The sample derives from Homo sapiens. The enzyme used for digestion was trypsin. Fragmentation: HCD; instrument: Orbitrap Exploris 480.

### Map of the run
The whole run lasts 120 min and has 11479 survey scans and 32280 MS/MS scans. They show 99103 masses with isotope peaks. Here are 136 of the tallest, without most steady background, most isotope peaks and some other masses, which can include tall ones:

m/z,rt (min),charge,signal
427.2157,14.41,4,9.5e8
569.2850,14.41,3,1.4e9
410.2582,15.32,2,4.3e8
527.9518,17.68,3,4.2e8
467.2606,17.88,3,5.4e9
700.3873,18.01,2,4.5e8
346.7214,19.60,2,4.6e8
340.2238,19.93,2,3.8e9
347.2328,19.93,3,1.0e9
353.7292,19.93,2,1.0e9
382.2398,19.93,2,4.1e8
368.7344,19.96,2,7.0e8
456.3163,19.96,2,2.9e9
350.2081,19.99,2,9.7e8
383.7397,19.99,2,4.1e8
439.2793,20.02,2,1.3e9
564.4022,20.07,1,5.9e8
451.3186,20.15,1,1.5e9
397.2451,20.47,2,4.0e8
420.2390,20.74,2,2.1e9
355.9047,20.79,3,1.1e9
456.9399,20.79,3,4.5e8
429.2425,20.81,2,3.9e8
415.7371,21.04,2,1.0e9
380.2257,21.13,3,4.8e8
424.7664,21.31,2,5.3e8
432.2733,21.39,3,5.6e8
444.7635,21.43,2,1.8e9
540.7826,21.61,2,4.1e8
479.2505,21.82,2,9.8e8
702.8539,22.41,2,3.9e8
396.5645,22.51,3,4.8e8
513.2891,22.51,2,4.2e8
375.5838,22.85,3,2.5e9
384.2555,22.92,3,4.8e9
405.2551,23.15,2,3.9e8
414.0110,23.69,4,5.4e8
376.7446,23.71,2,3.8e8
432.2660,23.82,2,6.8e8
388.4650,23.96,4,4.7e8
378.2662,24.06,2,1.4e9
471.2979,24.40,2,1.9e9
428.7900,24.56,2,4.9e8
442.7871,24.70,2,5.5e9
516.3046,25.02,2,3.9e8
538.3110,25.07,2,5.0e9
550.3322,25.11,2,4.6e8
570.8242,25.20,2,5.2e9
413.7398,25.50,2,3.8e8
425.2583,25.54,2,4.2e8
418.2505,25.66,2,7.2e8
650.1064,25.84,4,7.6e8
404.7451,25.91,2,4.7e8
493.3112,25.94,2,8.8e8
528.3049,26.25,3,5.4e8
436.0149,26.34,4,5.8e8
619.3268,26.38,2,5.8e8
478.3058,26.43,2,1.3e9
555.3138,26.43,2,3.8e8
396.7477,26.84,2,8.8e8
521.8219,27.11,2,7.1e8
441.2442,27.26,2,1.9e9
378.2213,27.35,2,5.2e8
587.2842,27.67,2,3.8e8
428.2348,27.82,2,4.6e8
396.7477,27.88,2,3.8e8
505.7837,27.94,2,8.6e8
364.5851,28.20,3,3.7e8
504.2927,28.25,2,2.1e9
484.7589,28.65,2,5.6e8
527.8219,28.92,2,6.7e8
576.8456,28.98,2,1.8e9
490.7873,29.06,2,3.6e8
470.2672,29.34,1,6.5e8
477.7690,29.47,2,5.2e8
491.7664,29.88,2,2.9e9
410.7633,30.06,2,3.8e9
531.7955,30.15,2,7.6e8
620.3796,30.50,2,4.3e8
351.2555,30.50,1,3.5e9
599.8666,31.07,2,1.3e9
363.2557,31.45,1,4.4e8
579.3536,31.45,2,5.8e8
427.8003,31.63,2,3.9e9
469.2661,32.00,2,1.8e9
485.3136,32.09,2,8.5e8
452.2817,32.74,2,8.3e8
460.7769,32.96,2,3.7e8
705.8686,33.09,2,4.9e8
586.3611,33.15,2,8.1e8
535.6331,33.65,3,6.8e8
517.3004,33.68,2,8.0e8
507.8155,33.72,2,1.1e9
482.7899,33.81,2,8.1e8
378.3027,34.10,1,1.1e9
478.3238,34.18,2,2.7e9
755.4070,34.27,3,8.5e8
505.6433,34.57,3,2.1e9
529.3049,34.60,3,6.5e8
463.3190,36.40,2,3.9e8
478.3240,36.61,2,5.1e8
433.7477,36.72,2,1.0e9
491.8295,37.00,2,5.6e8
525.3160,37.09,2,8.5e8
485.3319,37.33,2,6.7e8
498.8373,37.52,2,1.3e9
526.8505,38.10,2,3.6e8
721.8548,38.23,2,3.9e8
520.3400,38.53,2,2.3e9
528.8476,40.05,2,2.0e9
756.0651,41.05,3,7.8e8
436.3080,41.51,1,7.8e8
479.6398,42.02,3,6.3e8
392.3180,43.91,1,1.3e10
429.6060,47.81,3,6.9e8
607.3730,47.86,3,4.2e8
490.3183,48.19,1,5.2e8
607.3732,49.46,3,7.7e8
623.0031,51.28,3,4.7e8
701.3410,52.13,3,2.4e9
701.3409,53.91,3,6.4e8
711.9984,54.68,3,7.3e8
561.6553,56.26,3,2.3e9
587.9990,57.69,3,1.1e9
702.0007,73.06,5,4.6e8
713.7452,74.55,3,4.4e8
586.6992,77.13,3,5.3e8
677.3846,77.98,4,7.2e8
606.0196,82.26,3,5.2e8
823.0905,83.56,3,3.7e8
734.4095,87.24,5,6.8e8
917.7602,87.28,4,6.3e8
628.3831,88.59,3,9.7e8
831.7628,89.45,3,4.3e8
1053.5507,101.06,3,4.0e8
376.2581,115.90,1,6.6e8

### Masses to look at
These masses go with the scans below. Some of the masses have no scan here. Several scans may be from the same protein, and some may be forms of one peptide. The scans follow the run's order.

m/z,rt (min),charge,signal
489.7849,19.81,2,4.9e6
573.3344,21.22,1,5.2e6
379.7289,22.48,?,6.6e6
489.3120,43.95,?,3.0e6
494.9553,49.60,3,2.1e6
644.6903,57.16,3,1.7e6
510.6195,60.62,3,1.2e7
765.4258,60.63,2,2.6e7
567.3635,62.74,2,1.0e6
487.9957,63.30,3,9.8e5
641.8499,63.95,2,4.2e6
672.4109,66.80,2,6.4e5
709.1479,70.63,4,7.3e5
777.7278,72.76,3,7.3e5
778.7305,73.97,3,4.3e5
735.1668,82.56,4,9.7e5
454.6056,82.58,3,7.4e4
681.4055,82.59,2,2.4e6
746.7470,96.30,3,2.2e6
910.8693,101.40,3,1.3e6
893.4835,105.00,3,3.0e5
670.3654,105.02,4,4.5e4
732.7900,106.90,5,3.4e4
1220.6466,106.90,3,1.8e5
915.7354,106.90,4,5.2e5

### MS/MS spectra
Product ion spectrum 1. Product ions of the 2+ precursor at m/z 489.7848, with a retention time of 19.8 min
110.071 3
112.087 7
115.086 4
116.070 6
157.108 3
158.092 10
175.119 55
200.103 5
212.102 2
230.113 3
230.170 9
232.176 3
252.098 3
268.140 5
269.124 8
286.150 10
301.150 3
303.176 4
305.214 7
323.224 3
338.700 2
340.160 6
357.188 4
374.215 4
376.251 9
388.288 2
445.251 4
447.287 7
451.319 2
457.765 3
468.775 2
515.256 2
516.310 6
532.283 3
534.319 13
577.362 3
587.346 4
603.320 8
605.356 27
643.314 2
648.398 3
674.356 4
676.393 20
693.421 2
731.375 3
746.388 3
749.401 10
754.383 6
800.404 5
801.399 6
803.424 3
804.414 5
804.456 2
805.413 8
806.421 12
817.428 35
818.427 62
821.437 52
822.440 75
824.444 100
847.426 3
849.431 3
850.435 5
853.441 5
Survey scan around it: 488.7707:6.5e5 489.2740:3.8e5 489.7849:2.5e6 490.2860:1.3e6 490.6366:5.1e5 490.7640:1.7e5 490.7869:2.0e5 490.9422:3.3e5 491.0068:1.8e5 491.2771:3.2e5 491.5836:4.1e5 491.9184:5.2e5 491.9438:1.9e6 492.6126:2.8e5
Explained peaks:
y1 175.119
y2 303.176
y3 374.215
y4 445.251
y5 532.283
y6 603.320
b1 376.251
b2 447.287
b3 534.319
b4 605.356
b5 676.393
b6 804.456
y1-H2O 157.108
y1-NH3 158.092
y2-NH3 286.150
y3-NH3 357.188
y5-NH3 515.256
b3-H2O 516.310
b4-H2O 587.346
a4 577.362
a5 648.398
int. ASA-H2O 212.102
int. ASA 230.113
int. ASAA 301.150
immonium R-NH3 112.087
tag ion 305.214
Candidates, best first:
1. (+304.21)-AASAAQR [0.99]
Protein: Talin-1 (TLN1, Q9Y490)

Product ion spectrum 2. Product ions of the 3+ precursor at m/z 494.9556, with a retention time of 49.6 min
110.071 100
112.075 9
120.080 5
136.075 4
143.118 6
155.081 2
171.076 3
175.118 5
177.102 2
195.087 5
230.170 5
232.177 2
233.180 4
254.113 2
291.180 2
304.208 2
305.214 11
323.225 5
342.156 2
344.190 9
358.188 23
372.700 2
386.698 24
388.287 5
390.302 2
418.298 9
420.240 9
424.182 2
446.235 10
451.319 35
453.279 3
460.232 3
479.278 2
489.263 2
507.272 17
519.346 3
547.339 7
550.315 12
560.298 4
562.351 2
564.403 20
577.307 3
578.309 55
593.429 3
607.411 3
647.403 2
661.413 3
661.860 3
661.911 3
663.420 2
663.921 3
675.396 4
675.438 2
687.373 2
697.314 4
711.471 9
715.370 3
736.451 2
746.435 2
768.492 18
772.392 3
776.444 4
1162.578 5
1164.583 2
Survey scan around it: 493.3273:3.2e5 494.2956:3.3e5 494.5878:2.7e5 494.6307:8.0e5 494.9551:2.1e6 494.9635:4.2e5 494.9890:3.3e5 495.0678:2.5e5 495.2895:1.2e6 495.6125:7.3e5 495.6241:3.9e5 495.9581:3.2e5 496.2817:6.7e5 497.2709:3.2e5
Explained peaks:
y1 451.319
y2 564.403
y3 711.471
y4 768.492
y5 2+ 453.279
b1 420.240
b2 507.272
b3 578.309
b4 715.370
b4 2+ 358.188
b5 772.392
b5 2+ 386.698
b6 2+ 460.232
b2-H2O 489.263
b3-H2O 560.298
a2 479.278
a3 550.315
a4 687.373
int. HG 195.087
int. HGF 342.156
immonium H 110.071
immonium F 120.080
tag ion 305.214
Candidates, best first:
1. (+304.21)-DSAHGFLK(+304.21) [0.99]
Protein: Serotransferrin (TF, P02787)

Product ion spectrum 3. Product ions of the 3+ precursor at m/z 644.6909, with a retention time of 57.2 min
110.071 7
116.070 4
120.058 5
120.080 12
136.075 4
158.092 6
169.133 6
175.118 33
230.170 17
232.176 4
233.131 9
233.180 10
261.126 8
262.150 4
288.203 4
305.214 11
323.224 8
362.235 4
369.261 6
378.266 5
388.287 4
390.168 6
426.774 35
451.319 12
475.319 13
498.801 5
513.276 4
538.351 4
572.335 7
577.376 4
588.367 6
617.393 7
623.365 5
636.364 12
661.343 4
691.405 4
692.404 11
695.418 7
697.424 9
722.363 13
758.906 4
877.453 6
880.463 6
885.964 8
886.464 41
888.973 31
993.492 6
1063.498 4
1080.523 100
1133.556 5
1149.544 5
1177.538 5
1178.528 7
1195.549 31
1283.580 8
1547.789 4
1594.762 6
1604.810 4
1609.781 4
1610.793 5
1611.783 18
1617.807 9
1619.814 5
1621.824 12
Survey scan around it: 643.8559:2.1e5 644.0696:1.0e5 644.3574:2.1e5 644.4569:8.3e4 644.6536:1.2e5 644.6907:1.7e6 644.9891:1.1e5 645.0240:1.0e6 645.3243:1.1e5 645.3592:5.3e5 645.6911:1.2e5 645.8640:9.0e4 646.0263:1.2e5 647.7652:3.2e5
Explained peaks:
y1 175.118
y2 288.203
y5 661.343
y8 993.492
y9 1080.523
y10 1195.549
b1 2+ 369.261
b2 2+ 426.774
b4 2+ 498.801
b5 2+ 572.335
b6 2+ 636.364
b8 2+ 758.906
y1-NH3 158.092
y4-NH3 513.276
y9-NH3 1063.498
y10-H2O 1177.538
y10-NH3 1178.528
immonium F 120.080
tag ion 305.214
Candidates, best first:
1. (+304.21)-K(+304.21)DSGFQMNQLR [0.99]
Protein: Serotransferrin (TF, P02787)

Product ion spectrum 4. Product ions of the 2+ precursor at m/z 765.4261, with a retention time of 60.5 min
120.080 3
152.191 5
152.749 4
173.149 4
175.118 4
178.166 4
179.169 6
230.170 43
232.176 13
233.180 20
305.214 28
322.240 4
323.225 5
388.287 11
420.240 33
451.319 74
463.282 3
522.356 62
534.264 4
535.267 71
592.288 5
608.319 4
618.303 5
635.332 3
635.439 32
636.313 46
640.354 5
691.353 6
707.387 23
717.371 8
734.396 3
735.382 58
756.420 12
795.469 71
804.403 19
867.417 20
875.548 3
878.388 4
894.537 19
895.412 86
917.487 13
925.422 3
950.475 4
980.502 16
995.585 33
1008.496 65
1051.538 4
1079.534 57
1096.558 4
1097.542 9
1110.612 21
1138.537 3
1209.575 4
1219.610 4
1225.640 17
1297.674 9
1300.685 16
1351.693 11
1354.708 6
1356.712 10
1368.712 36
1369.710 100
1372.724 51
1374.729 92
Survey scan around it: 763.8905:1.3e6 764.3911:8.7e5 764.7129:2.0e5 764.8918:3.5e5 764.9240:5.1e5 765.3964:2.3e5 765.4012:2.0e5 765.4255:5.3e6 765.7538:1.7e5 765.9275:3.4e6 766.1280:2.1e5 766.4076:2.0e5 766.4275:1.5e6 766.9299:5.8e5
Explained peaks:
y1 451.319
y2 522.356
y3 635.439
y4 795.469
y5 894.537
y6 995.585
y7 1110.612
b1 420.240
b2 535.267
b3 636.313
b4 735.382
b5 895.412
b6 1008.496
b7 1079.534
b3-H2O 618.303
b4-H2O 717.371
a3 608.319
a4 707.387
a5 867.417
a6 980.502
a7 1051.538
parent-H2O 2+ 756.420
tag ion 305.214
Candidates, best first:
1. (+304.21)-DDTVC(+57.02)LAK(+304.21) [0.99]
Protein: Serotransferrin (TF, P02787)

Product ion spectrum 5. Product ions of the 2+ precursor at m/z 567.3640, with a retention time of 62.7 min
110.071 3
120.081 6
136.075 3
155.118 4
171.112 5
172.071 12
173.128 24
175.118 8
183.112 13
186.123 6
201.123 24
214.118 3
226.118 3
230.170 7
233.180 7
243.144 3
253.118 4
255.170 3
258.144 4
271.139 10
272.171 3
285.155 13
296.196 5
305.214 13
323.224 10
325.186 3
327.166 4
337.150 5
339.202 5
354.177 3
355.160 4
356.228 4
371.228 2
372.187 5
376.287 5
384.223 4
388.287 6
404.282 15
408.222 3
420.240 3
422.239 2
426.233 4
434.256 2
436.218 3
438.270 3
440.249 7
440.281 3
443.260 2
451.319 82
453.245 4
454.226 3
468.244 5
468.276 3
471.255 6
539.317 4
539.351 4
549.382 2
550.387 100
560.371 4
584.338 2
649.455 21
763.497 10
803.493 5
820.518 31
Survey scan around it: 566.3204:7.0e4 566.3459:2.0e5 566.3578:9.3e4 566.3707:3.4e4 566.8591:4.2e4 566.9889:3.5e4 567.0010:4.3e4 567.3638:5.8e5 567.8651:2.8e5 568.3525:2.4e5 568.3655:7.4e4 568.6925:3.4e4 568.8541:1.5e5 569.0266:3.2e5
Explained peaks:
y1 451.319
y2 550.387
y3 649.455
y4 763.497
y5 820.518
b2 201.123
b4 371.228
b6 584.338
y5-NH3 803.493
b2-H2O 183.112
b3-H2O 296.196
b5-NH3 468.244
a2 173.128
int. IG 171.112
int. GN 172.071
int. NV-CO 186.123
int. NV 214.118
int. SIG 258.144
int. GNV 271.139
int. IGN 285.155
int. SIGN 372.187
int. IGNV 384.223
tag ion 305.214
Candidates, best first:
1. ISIGNVVK(+304.21) [0.99]
Protein: Talin-1 (TLN1, Q9Y490)

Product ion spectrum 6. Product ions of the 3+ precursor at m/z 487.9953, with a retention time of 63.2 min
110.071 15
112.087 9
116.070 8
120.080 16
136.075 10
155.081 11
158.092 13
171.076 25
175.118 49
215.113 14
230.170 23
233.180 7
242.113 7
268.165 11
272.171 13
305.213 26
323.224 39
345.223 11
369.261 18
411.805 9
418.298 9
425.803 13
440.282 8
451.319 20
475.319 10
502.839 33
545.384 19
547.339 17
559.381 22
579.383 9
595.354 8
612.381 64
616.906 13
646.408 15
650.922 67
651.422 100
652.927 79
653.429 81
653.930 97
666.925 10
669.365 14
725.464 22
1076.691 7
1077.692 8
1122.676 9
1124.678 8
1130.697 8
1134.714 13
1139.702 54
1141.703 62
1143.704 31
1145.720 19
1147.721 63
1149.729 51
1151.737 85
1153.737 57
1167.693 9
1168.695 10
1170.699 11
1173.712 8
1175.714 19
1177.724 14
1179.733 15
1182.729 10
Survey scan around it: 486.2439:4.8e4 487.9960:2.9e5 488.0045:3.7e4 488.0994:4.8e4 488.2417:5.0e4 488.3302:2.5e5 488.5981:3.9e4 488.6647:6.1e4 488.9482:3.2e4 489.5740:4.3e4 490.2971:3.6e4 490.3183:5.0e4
Explained peaks:
y1 175.118
y3 345.223
y6 612.381
y7 725.464
b1 2+ 369.261
b2 2+ 425.803
b4 2+ 502.839
b5 2+ 559.381
y1-NH3 158.092
y2-NH3 215.113
y6-NH3 595.354
immonium R-NH3 112.087
tag ion 305.213
Candidates, best first:
1. (+304.21)-K(+304.21)LPGIIGR [0.98]
Protein: Histamine N-methyltransferase (HNMT, P50135)

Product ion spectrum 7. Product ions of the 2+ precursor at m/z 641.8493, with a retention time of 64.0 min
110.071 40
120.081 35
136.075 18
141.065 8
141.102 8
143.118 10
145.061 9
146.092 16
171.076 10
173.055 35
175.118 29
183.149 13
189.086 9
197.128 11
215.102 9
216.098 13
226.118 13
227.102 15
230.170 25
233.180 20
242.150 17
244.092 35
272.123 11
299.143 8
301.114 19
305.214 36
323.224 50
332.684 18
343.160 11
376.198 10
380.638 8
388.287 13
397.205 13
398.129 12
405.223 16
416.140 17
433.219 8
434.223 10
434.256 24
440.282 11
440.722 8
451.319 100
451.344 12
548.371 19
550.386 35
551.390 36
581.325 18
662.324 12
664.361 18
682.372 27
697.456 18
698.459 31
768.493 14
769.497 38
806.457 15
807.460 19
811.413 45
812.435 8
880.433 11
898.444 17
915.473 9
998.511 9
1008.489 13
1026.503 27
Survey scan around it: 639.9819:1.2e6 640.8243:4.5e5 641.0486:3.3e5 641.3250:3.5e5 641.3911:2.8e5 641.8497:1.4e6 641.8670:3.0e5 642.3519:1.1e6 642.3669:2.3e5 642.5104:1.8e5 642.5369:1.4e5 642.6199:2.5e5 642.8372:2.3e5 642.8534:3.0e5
Explained peaks:
y1 451.319
y2 550.386
y3 697.456
y4 768.493
b2 173.055
b3 244.092
b4 301.114
b5 416.140
b5-H2O 398.129
a2 145.061
a3 216.098
int. GDV 272.123
int. AGDV 343.160
immonium F 120.081
tag ion 305.214
Candidates, best first:
1. DGAGDVAFVK(+304.21) [0.99]
Protein: Serotransferrin (TF, P02787)

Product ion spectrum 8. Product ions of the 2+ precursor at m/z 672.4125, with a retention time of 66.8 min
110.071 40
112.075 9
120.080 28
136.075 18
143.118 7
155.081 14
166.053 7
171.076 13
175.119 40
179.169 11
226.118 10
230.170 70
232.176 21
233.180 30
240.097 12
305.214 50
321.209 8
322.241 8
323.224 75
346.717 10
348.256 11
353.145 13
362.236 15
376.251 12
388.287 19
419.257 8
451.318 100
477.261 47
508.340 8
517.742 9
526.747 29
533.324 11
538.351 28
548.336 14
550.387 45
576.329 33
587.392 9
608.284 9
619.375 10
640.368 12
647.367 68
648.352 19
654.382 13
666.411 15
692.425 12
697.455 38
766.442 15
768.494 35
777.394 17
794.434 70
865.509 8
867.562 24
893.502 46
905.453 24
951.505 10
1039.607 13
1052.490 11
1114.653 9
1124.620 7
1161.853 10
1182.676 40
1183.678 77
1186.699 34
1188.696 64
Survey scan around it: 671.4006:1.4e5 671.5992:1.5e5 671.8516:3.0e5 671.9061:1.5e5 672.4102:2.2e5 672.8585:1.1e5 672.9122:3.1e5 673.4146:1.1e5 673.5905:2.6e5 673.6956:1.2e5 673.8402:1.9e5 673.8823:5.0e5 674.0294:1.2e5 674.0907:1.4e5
Compared with scan 7, this peptide measures about 61.13 Da heavier. Shared peaks include that scan's y1, y2, y3 and y4. Moved by the same mass: that scan's b4 to 362.236 (b1 here), b5 to 477.261 (b2 here).
Explained peaks:
y1 451.318
y2 550.387
y3 697.455
y4 768.494
y5 867.562
b1 362.236
b2 477.261
b3 576.329
b4 647.367
b5 794.434
b6 893.502
a3 548.336
a4 619.375
a5 766.442
a6 865.509
immonium F 120.080
tag ion 305.214
Candidates, best first:
1. (+304.21)-GDVAFVK(+304.21) [0.99]
Protein: Serotransferrin (TF, P02787) (or a close relative)

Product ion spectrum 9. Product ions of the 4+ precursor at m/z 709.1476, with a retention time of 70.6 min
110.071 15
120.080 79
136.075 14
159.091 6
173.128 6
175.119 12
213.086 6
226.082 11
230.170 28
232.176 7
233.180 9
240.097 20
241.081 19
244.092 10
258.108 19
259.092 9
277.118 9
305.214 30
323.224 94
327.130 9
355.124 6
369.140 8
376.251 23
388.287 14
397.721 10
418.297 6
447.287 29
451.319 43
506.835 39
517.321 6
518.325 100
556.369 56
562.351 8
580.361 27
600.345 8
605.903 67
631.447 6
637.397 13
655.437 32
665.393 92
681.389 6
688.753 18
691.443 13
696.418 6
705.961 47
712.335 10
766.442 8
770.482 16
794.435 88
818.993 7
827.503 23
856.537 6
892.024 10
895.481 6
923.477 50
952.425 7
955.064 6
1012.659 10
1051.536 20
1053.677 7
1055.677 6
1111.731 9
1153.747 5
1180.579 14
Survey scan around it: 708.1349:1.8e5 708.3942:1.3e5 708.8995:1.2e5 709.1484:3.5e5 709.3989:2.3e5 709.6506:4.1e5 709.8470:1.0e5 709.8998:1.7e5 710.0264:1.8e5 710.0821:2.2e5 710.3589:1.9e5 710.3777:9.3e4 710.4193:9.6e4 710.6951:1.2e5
Explained peaks:
y1 451.319
y2 580.361
y3 1012.659
y3 2+ 506.835
y4 1111.731
y4 2+ 556.369
y5 2+ 605.903
y6 2+ 655.437
y7 2+ 705.961
y8 2+ 770.482
y9 2+ 827.503
y10 2+ 892.024
b1 376.251
b2 447.287
b3 518.325
b4 665.393
b5 794.435
b6 923.477
b7 1051.536
b8 1180.579
y2-H2O 562.351
y9-NH3 2+ 818.993
a4 637.397
a5 766.442
a6 895.481
int. EN-H2O 226.082
int. EQ-H2O 240.097
int. EE-H2O 241.081
int. EN 244.092
int. EQ 258.108
int. EE 259.092
int. FE 277.118
int. VVK(+304.21) 631.447
immonium F 120.080
tag ion 305.214
Candidates, best first:
1. (+304.21)-AAAFEEQENETVVVK(+304.21)EK(+304.21) [0.99]
Protein: Talin-1 (TLN1, Q9Y490)

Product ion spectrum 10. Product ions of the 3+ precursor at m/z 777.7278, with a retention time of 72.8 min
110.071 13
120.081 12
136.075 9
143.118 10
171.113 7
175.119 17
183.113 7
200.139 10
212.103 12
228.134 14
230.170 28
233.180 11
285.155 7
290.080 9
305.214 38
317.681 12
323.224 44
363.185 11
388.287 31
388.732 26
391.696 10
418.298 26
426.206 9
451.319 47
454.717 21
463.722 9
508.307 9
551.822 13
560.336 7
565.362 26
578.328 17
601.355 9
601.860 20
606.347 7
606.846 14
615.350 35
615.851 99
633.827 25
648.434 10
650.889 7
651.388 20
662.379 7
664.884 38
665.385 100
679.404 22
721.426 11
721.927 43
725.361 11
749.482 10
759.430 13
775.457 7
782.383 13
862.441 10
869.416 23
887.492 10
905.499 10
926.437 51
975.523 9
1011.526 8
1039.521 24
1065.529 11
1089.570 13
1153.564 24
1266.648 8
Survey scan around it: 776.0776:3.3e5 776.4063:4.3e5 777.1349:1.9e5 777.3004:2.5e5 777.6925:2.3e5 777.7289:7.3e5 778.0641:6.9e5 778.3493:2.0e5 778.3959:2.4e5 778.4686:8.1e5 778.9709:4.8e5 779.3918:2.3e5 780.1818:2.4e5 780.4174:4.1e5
Explained peaks:
y1 451.319
y2 565.362
y3 679.404
y4 2+ 388.732
y5 905.499
y6 1065.529
b1 418.298
b2 578.328
b3 725.361
b4 782.383
b5 869.416
b6 926.437
b7 1039.521
b8 1153.564
b9 1266.648
y3-NH3 662.379
y4-NH3 759.430
y5-H2O 887.492
b6-CH4SO 862.441
b7-CH4SO 975.523
b8-CH4SO 1089.570
a7 1011.526
int. GLN 285.155
tag ion 305.214
Candidates, best first:
1. (+304.21)-LC(+57.02)M(+15.99)GSGLNLC(+57.02)EPNNK(+304.21) [0.99]
Protein: Serotransferrin (TF, P02787)

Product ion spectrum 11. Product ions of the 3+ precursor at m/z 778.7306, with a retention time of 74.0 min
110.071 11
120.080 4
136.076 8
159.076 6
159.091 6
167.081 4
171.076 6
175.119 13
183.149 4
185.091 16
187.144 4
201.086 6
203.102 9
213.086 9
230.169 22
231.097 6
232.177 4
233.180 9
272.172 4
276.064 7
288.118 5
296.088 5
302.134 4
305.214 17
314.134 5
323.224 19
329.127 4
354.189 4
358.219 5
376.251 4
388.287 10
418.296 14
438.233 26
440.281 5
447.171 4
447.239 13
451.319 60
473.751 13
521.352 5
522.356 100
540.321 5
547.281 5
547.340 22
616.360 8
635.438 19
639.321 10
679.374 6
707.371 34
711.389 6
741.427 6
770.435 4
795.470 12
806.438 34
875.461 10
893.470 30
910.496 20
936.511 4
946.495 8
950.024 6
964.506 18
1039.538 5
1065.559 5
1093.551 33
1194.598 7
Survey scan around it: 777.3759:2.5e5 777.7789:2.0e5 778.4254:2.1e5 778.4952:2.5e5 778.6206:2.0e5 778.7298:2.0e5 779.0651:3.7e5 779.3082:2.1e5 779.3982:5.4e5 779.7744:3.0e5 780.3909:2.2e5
Explained peaks:
y1 451.319
y2 522.356
y3 635.438
y4 795.470
y5 910.496
y6 1039.538
b1 418.296
b2 547.340
b3 707.371
b4 806.438
b5 893.470
b6 964.506
b7 1093.551
b8 1194.598
y5-NH3 2+ 447.239
b5-H2O 875.461
b6-H2O 946.495
a3 679.374
a6 936.511
a7 1065.559
int. SA 159.076
int. TT-H2O 185.091
int. AE 201.086
int. TT 203.102
int. ET-H2O 213.086
int. ET 231.097
int. DC(+57.02) 276.064
int. SAE 288.118
int. AET 302.134
int. TTED 447.171
tag ion 305.214
Candidates, best first:
1. (+304.21)-IEC(+57.02)VSAETTEDC(+57.02)IAK(+304.21) [0.99]
Protein: Serotransferrin (TF, P02787)

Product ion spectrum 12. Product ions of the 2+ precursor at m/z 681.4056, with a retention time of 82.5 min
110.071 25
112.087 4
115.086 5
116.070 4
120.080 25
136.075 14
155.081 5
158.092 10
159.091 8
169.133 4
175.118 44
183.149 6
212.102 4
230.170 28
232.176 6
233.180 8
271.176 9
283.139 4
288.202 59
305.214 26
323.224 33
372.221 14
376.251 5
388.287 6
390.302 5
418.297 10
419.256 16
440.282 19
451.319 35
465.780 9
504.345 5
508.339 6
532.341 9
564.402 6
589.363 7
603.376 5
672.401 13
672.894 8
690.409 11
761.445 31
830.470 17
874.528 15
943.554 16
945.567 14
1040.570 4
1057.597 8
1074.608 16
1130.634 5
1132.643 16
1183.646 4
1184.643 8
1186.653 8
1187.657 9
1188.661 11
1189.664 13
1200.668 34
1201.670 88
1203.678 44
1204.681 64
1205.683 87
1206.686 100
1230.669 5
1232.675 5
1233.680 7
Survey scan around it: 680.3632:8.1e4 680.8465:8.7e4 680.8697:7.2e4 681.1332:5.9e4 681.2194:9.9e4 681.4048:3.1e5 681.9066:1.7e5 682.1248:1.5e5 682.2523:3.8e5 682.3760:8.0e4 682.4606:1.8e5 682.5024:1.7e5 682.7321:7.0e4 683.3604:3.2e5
Explained peaks:
y1 175.118
y2 288.202
y6 672.401
y8 830.470
y9 943.554
b1 419.256
b2 532.341
b3 589.363
b4 690.409
b5 761.445
b6 874.528
b7 945.567
b8 1074.608
y1-NH3 158.092
y2-NH3 271.176
a2 504.345
parent-NH3 2+ 672.894
immonium R-NH3 112.087
tag ion 305.214
Candidates, best first:
1. (+304.21)-NLGTALAELR [0.99]
Protein: Talin-1 (TLN1, Q9Y490)

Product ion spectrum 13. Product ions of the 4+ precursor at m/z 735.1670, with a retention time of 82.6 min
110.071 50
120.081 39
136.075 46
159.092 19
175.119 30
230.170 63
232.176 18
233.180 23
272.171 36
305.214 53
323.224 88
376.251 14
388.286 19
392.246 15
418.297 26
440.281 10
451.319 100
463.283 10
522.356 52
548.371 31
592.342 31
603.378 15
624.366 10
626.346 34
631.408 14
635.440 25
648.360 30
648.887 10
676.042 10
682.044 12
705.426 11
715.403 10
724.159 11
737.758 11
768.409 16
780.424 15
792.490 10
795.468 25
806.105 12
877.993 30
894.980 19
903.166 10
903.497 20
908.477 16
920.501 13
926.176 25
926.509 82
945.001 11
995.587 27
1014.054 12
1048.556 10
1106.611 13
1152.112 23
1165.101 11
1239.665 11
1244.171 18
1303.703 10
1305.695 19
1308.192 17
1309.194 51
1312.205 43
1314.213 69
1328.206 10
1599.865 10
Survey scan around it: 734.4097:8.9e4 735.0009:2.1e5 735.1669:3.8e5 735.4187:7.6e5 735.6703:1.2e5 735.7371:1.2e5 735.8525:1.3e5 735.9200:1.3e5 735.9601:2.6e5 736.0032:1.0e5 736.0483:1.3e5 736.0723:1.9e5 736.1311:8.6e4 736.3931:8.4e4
Explained peaks: none
Candidates, best first: unidentified

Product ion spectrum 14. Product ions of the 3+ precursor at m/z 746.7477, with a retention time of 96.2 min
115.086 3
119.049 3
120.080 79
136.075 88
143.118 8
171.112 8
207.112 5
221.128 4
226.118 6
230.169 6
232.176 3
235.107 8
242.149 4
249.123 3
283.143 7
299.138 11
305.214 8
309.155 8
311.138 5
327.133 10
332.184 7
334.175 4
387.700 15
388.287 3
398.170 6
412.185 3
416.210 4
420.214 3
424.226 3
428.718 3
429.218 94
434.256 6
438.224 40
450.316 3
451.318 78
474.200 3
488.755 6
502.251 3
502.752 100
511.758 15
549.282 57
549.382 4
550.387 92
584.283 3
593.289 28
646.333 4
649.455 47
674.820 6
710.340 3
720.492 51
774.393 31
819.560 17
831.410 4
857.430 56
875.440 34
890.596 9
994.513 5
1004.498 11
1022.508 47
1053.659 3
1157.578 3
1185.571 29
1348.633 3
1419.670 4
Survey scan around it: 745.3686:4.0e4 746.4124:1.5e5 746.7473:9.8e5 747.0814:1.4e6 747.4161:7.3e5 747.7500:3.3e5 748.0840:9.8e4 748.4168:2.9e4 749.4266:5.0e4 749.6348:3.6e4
Explained peaks:
y1 451.318
y2 550.387
y3 649.455
y4 720.492
y5 819.560
y6 890.596
y7 1053.659
b1 434.256
b2 549.282
b3 646.333
b4 774.393
b5 875.440
b6 1022.508
b7 1185.571
b8 1348.633
b9 1419.670
b5-H2O 857.430
b6-H2O 1004.498
a6 994.513
a7 1157.578
int. AV-CO 143.118
int. AV 171.112
int. YA-CO 207.112
int. TF-CO 221.128
int. PQ 226.118
int. YA 235.107
int. AVA 242.149
int. TF 249.123
int. FY-CO 283.143
int. YY-CO 299.138
int. FY 311.138
int. YY 327.133
int. YAV 334.175
int. YYA 398.170
int. TFY 412.185
int. FYY 474.200
immonium F 120.080
immonium Y 136.075
tag ion 305.214
Candidates, best first:
1. (+304.21)-EDPQTFYYAVAVVK(+304.21) [0.99]
Protein: Serotransferrin (TF, P02787)

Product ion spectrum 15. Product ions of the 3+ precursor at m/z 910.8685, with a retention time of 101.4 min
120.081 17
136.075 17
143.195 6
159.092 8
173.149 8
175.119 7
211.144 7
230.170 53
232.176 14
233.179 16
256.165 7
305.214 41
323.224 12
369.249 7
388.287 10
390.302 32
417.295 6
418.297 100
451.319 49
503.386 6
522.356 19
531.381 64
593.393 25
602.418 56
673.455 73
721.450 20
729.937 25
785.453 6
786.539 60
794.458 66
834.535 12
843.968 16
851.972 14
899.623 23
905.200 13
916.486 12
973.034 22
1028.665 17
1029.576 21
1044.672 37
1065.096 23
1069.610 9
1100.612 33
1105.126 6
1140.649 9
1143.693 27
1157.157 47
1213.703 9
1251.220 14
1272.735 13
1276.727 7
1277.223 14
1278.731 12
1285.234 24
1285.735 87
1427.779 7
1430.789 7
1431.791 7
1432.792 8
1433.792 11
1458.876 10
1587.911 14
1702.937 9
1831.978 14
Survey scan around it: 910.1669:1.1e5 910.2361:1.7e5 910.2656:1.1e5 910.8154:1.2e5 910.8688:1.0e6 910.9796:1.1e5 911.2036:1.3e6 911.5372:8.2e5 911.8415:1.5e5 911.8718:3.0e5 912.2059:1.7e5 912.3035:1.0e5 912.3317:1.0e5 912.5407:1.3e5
Explained peaks:
y1 451.319
y2 522.356
y3 593.393
y4 721.450
y5 834.535
y7 1044.672
y12 1458.876
y12 2+ 729.937
y13 1587.911
y13 2+ 794.458
y14 1702.937
y14 2+ 851.972
y15 1831.978
y15 2+ 916.486
y16 2+ 973.034
y17 2+ 1029.576
y18 2+ 1065.096
y19 2+ 1100.612
y20 2+ 1157.157
b1 418.297
b2 531.381
b3 602.418
b4 673.455
b5 786.539
b6 899.623
b7 1028.665
b8 1143.693
b9 1272.735
b14 2+ 843.968
b18 2+ 1069.610
b19 2+ 1105.126
b20 2+ 1140.649
y13-H2O 2+ 785.453
a1 390.302
a2 503.386
parent-NH3 3+ 905.200
int. PL 211.144
int. LAA 256.165
int. LAAL 369.249
tag ion 305.214
Candidates, best first:
1. (+304.21)-LLAALLEDEGGSGRPLLQAAK(+304.21) [0.99]
Protein: Talin-1 (TLN1, Q9Y490)

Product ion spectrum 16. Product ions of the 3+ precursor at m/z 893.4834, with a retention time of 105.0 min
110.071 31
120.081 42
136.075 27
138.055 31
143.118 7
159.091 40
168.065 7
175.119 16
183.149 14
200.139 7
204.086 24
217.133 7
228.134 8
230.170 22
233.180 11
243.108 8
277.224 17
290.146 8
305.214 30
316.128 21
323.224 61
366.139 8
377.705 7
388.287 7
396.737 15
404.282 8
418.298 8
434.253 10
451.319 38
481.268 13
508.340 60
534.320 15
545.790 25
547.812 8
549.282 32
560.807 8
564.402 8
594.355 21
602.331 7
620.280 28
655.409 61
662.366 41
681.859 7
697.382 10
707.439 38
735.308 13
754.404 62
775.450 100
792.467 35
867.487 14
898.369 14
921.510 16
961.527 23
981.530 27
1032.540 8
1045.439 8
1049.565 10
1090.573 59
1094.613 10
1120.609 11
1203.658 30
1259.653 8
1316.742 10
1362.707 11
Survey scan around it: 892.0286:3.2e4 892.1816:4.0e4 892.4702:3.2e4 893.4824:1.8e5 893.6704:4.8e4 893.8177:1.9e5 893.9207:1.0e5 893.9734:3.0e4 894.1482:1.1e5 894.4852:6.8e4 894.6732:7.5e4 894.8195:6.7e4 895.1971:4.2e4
Explained peaks:
y1 451.319
y2 508.340
y3 655.409
y4 792.467
y4 2+ 396.737
y5 921.510
y6 1049.565
y7 1120.609
y7 2+ 560.807
y9 1362.707
y9 2+ 681.859
b1 434.253
b2 549.282
b3 662.366
b4 775.450
b5 961.527
b6 1090.573
b7 1203.658
b8 1316.742
y6-NH3 1032.540
int. LN-CO 200.139
int. LN 228.134
int. NQ 243.108
int. WE 316.128
immonium H 110.071
immonium F 120.081
immonium W 159.091
tag ion 305.214
Candidates, best first:
1. (+304.21)-EDLIWELLNQAQEHFGK(+304.21) [0.99]
Protein: Serotransferrin (TF, P02787)

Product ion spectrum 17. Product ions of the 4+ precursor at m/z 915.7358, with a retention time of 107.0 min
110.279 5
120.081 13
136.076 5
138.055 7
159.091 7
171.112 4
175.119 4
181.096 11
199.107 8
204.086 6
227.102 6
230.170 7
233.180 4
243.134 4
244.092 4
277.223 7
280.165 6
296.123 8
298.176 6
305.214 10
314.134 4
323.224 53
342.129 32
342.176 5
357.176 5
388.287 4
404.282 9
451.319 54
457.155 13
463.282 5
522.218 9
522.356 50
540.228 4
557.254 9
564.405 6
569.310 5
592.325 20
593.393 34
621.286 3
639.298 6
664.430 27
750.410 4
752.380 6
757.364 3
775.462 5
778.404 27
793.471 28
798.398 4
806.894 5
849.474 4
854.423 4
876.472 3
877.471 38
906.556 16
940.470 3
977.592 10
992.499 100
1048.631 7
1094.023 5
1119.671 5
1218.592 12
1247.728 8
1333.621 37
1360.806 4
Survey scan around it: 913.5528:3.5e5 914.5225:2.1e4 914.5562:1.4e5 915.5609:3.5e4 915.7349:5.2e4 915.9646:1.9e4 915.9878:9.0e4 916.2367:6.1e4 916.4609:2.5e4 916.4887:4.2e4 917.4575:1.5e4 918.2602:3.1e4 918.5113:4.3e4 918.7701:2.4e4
Explained peaks:
y1 451.319
y2 522.356
y3 593.393
y4 664.430
y5 793.471
y6 906.556
y7 977.592
y8 1048.631
y9 1119.671
y11 1247.728
y12 1360.806
b2 463.282
b3 592.325
b4 778.404
b5 877.471
b6 992.499
b8 1218.592
b9 1333.621
y5-H2O 775.462
a4 750.410
a5 849.474
int. LG 171.112
int. PT-H2O 181.096
int. PT 199.107
int. PE 227.102
int. EL 243.134
int. EN 244.092
int. PTV-H2O 280.165
int. DPT-H2O 296.123
int. PTV 298.176
int. DPT 314.134
int. DPE 342.129
int. NEL 357.176
int. DPED 457.155
int. PEDPT 540.228
int. PEDPTV 639.298
immonium W 159.091
tag ion 305.214
Candidates, best first:
1. (+304.21)-GTEWVDPEDPTVIAENELLGAAAAIEAAAK(+304.21) [0.99]
Protein: Talin-1 (TLN1, Q9Y490)

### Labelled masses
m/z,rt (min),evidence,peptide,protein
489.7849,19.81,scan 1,(+304.21)-AASAAQR,TLN1
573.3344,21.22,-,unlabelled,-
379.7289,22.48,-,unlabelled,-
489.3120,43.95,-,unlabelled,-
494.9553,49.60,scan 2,(+304.21)-DSAHGFLK(+304.21),TF
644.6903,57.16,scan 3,(+304.21)-K(+304.21)DSGFQMNQLR,TF
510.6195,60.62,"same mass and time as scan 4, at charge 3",(+304.21)-DDTVC(+57.02)LAK(+304.21),TF
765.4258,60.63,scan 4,(+304.21)-DDTVC(+57.02)LAK(+304.21),TF
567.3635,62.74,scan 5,ISIGNVVK(+304.21),TLN1
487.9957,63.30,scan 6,(+304.21)-K(+304.21)LPGIIGR,HNMT
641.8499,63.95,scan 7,DGAGDVAFVK(+304.21),TF
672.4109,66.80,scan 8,(+304.21)-GDVAFVK(+304.21),TF (or a close relative)
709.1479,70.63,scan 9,(+304.21)-AAAFEEQENETVVVK(+304.21)EK(+304.21),TLN1
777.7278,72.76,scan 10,(+304.21)-LC(+57.02)M(+15.99)GSGLNLC(+57.02)EPNNK(+304.21),TF
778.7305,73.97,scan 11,(+304.21)-IEC(+57.02)VSAETTEDC(+57.02)IAK(+304.21),TF
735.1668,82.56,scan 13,unlabelled,-
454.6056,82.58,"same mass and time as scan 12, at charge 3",(+304.21)-NLGTALAELR,TLN1
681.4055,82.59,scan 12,(+304.21)-NLGTALAELR,TLN1
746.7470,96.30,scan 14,(+304.21)-EDPQTFYYAVAVVK(+304.21),TF
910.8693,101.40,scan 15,(+304.21)-LLAALLEDEGGSGRPLLQAAK(+304.21),TLN1
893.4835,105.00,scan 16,(+304.21)-EDLIWELLNQAQEHFGK(+304.21),TF
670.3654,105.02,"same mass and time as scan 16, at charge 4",(+304.21)-EDLIWELLNQAQEHFGK(+304.21),TF
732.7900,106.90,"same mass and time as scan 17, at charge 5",(+304.21)-GTEWVDPEDPTVIAENELLGAAAAIEAAAK(+304.21),TLN1
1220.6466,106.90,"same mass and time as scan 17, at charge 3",(+304.21)-GTEWVDPEDPTVIAENELLGAAAAIEAAAK(+304.21),TLN1
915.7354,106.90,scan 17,(+304.21)-GTEWVDPEDPTVIAENELLGAAAAIEAAAK(+304.21),TLN1

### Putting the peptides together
- Scans 1, 5, 9, 12, 15 and 17: 6 peptides of Talin-1 (TLN1, Q9Y490). These scans cover residues 8-15, 593-613, 1026-1035, 2292-2321, 2362-2368 and 2477-2493 of its 2541 residues.
- Scans 2, 3, 4, 7, 8, 10, 11, 14 and 16: 9 peptides of Serotransferrin (TF, P02787). These scans cover residues 108-132, 216-225, 279-295, 316-323, 385-399, 516-530 and 652-659 of its 698 residues. 1 of the peptides could also come from a close relative.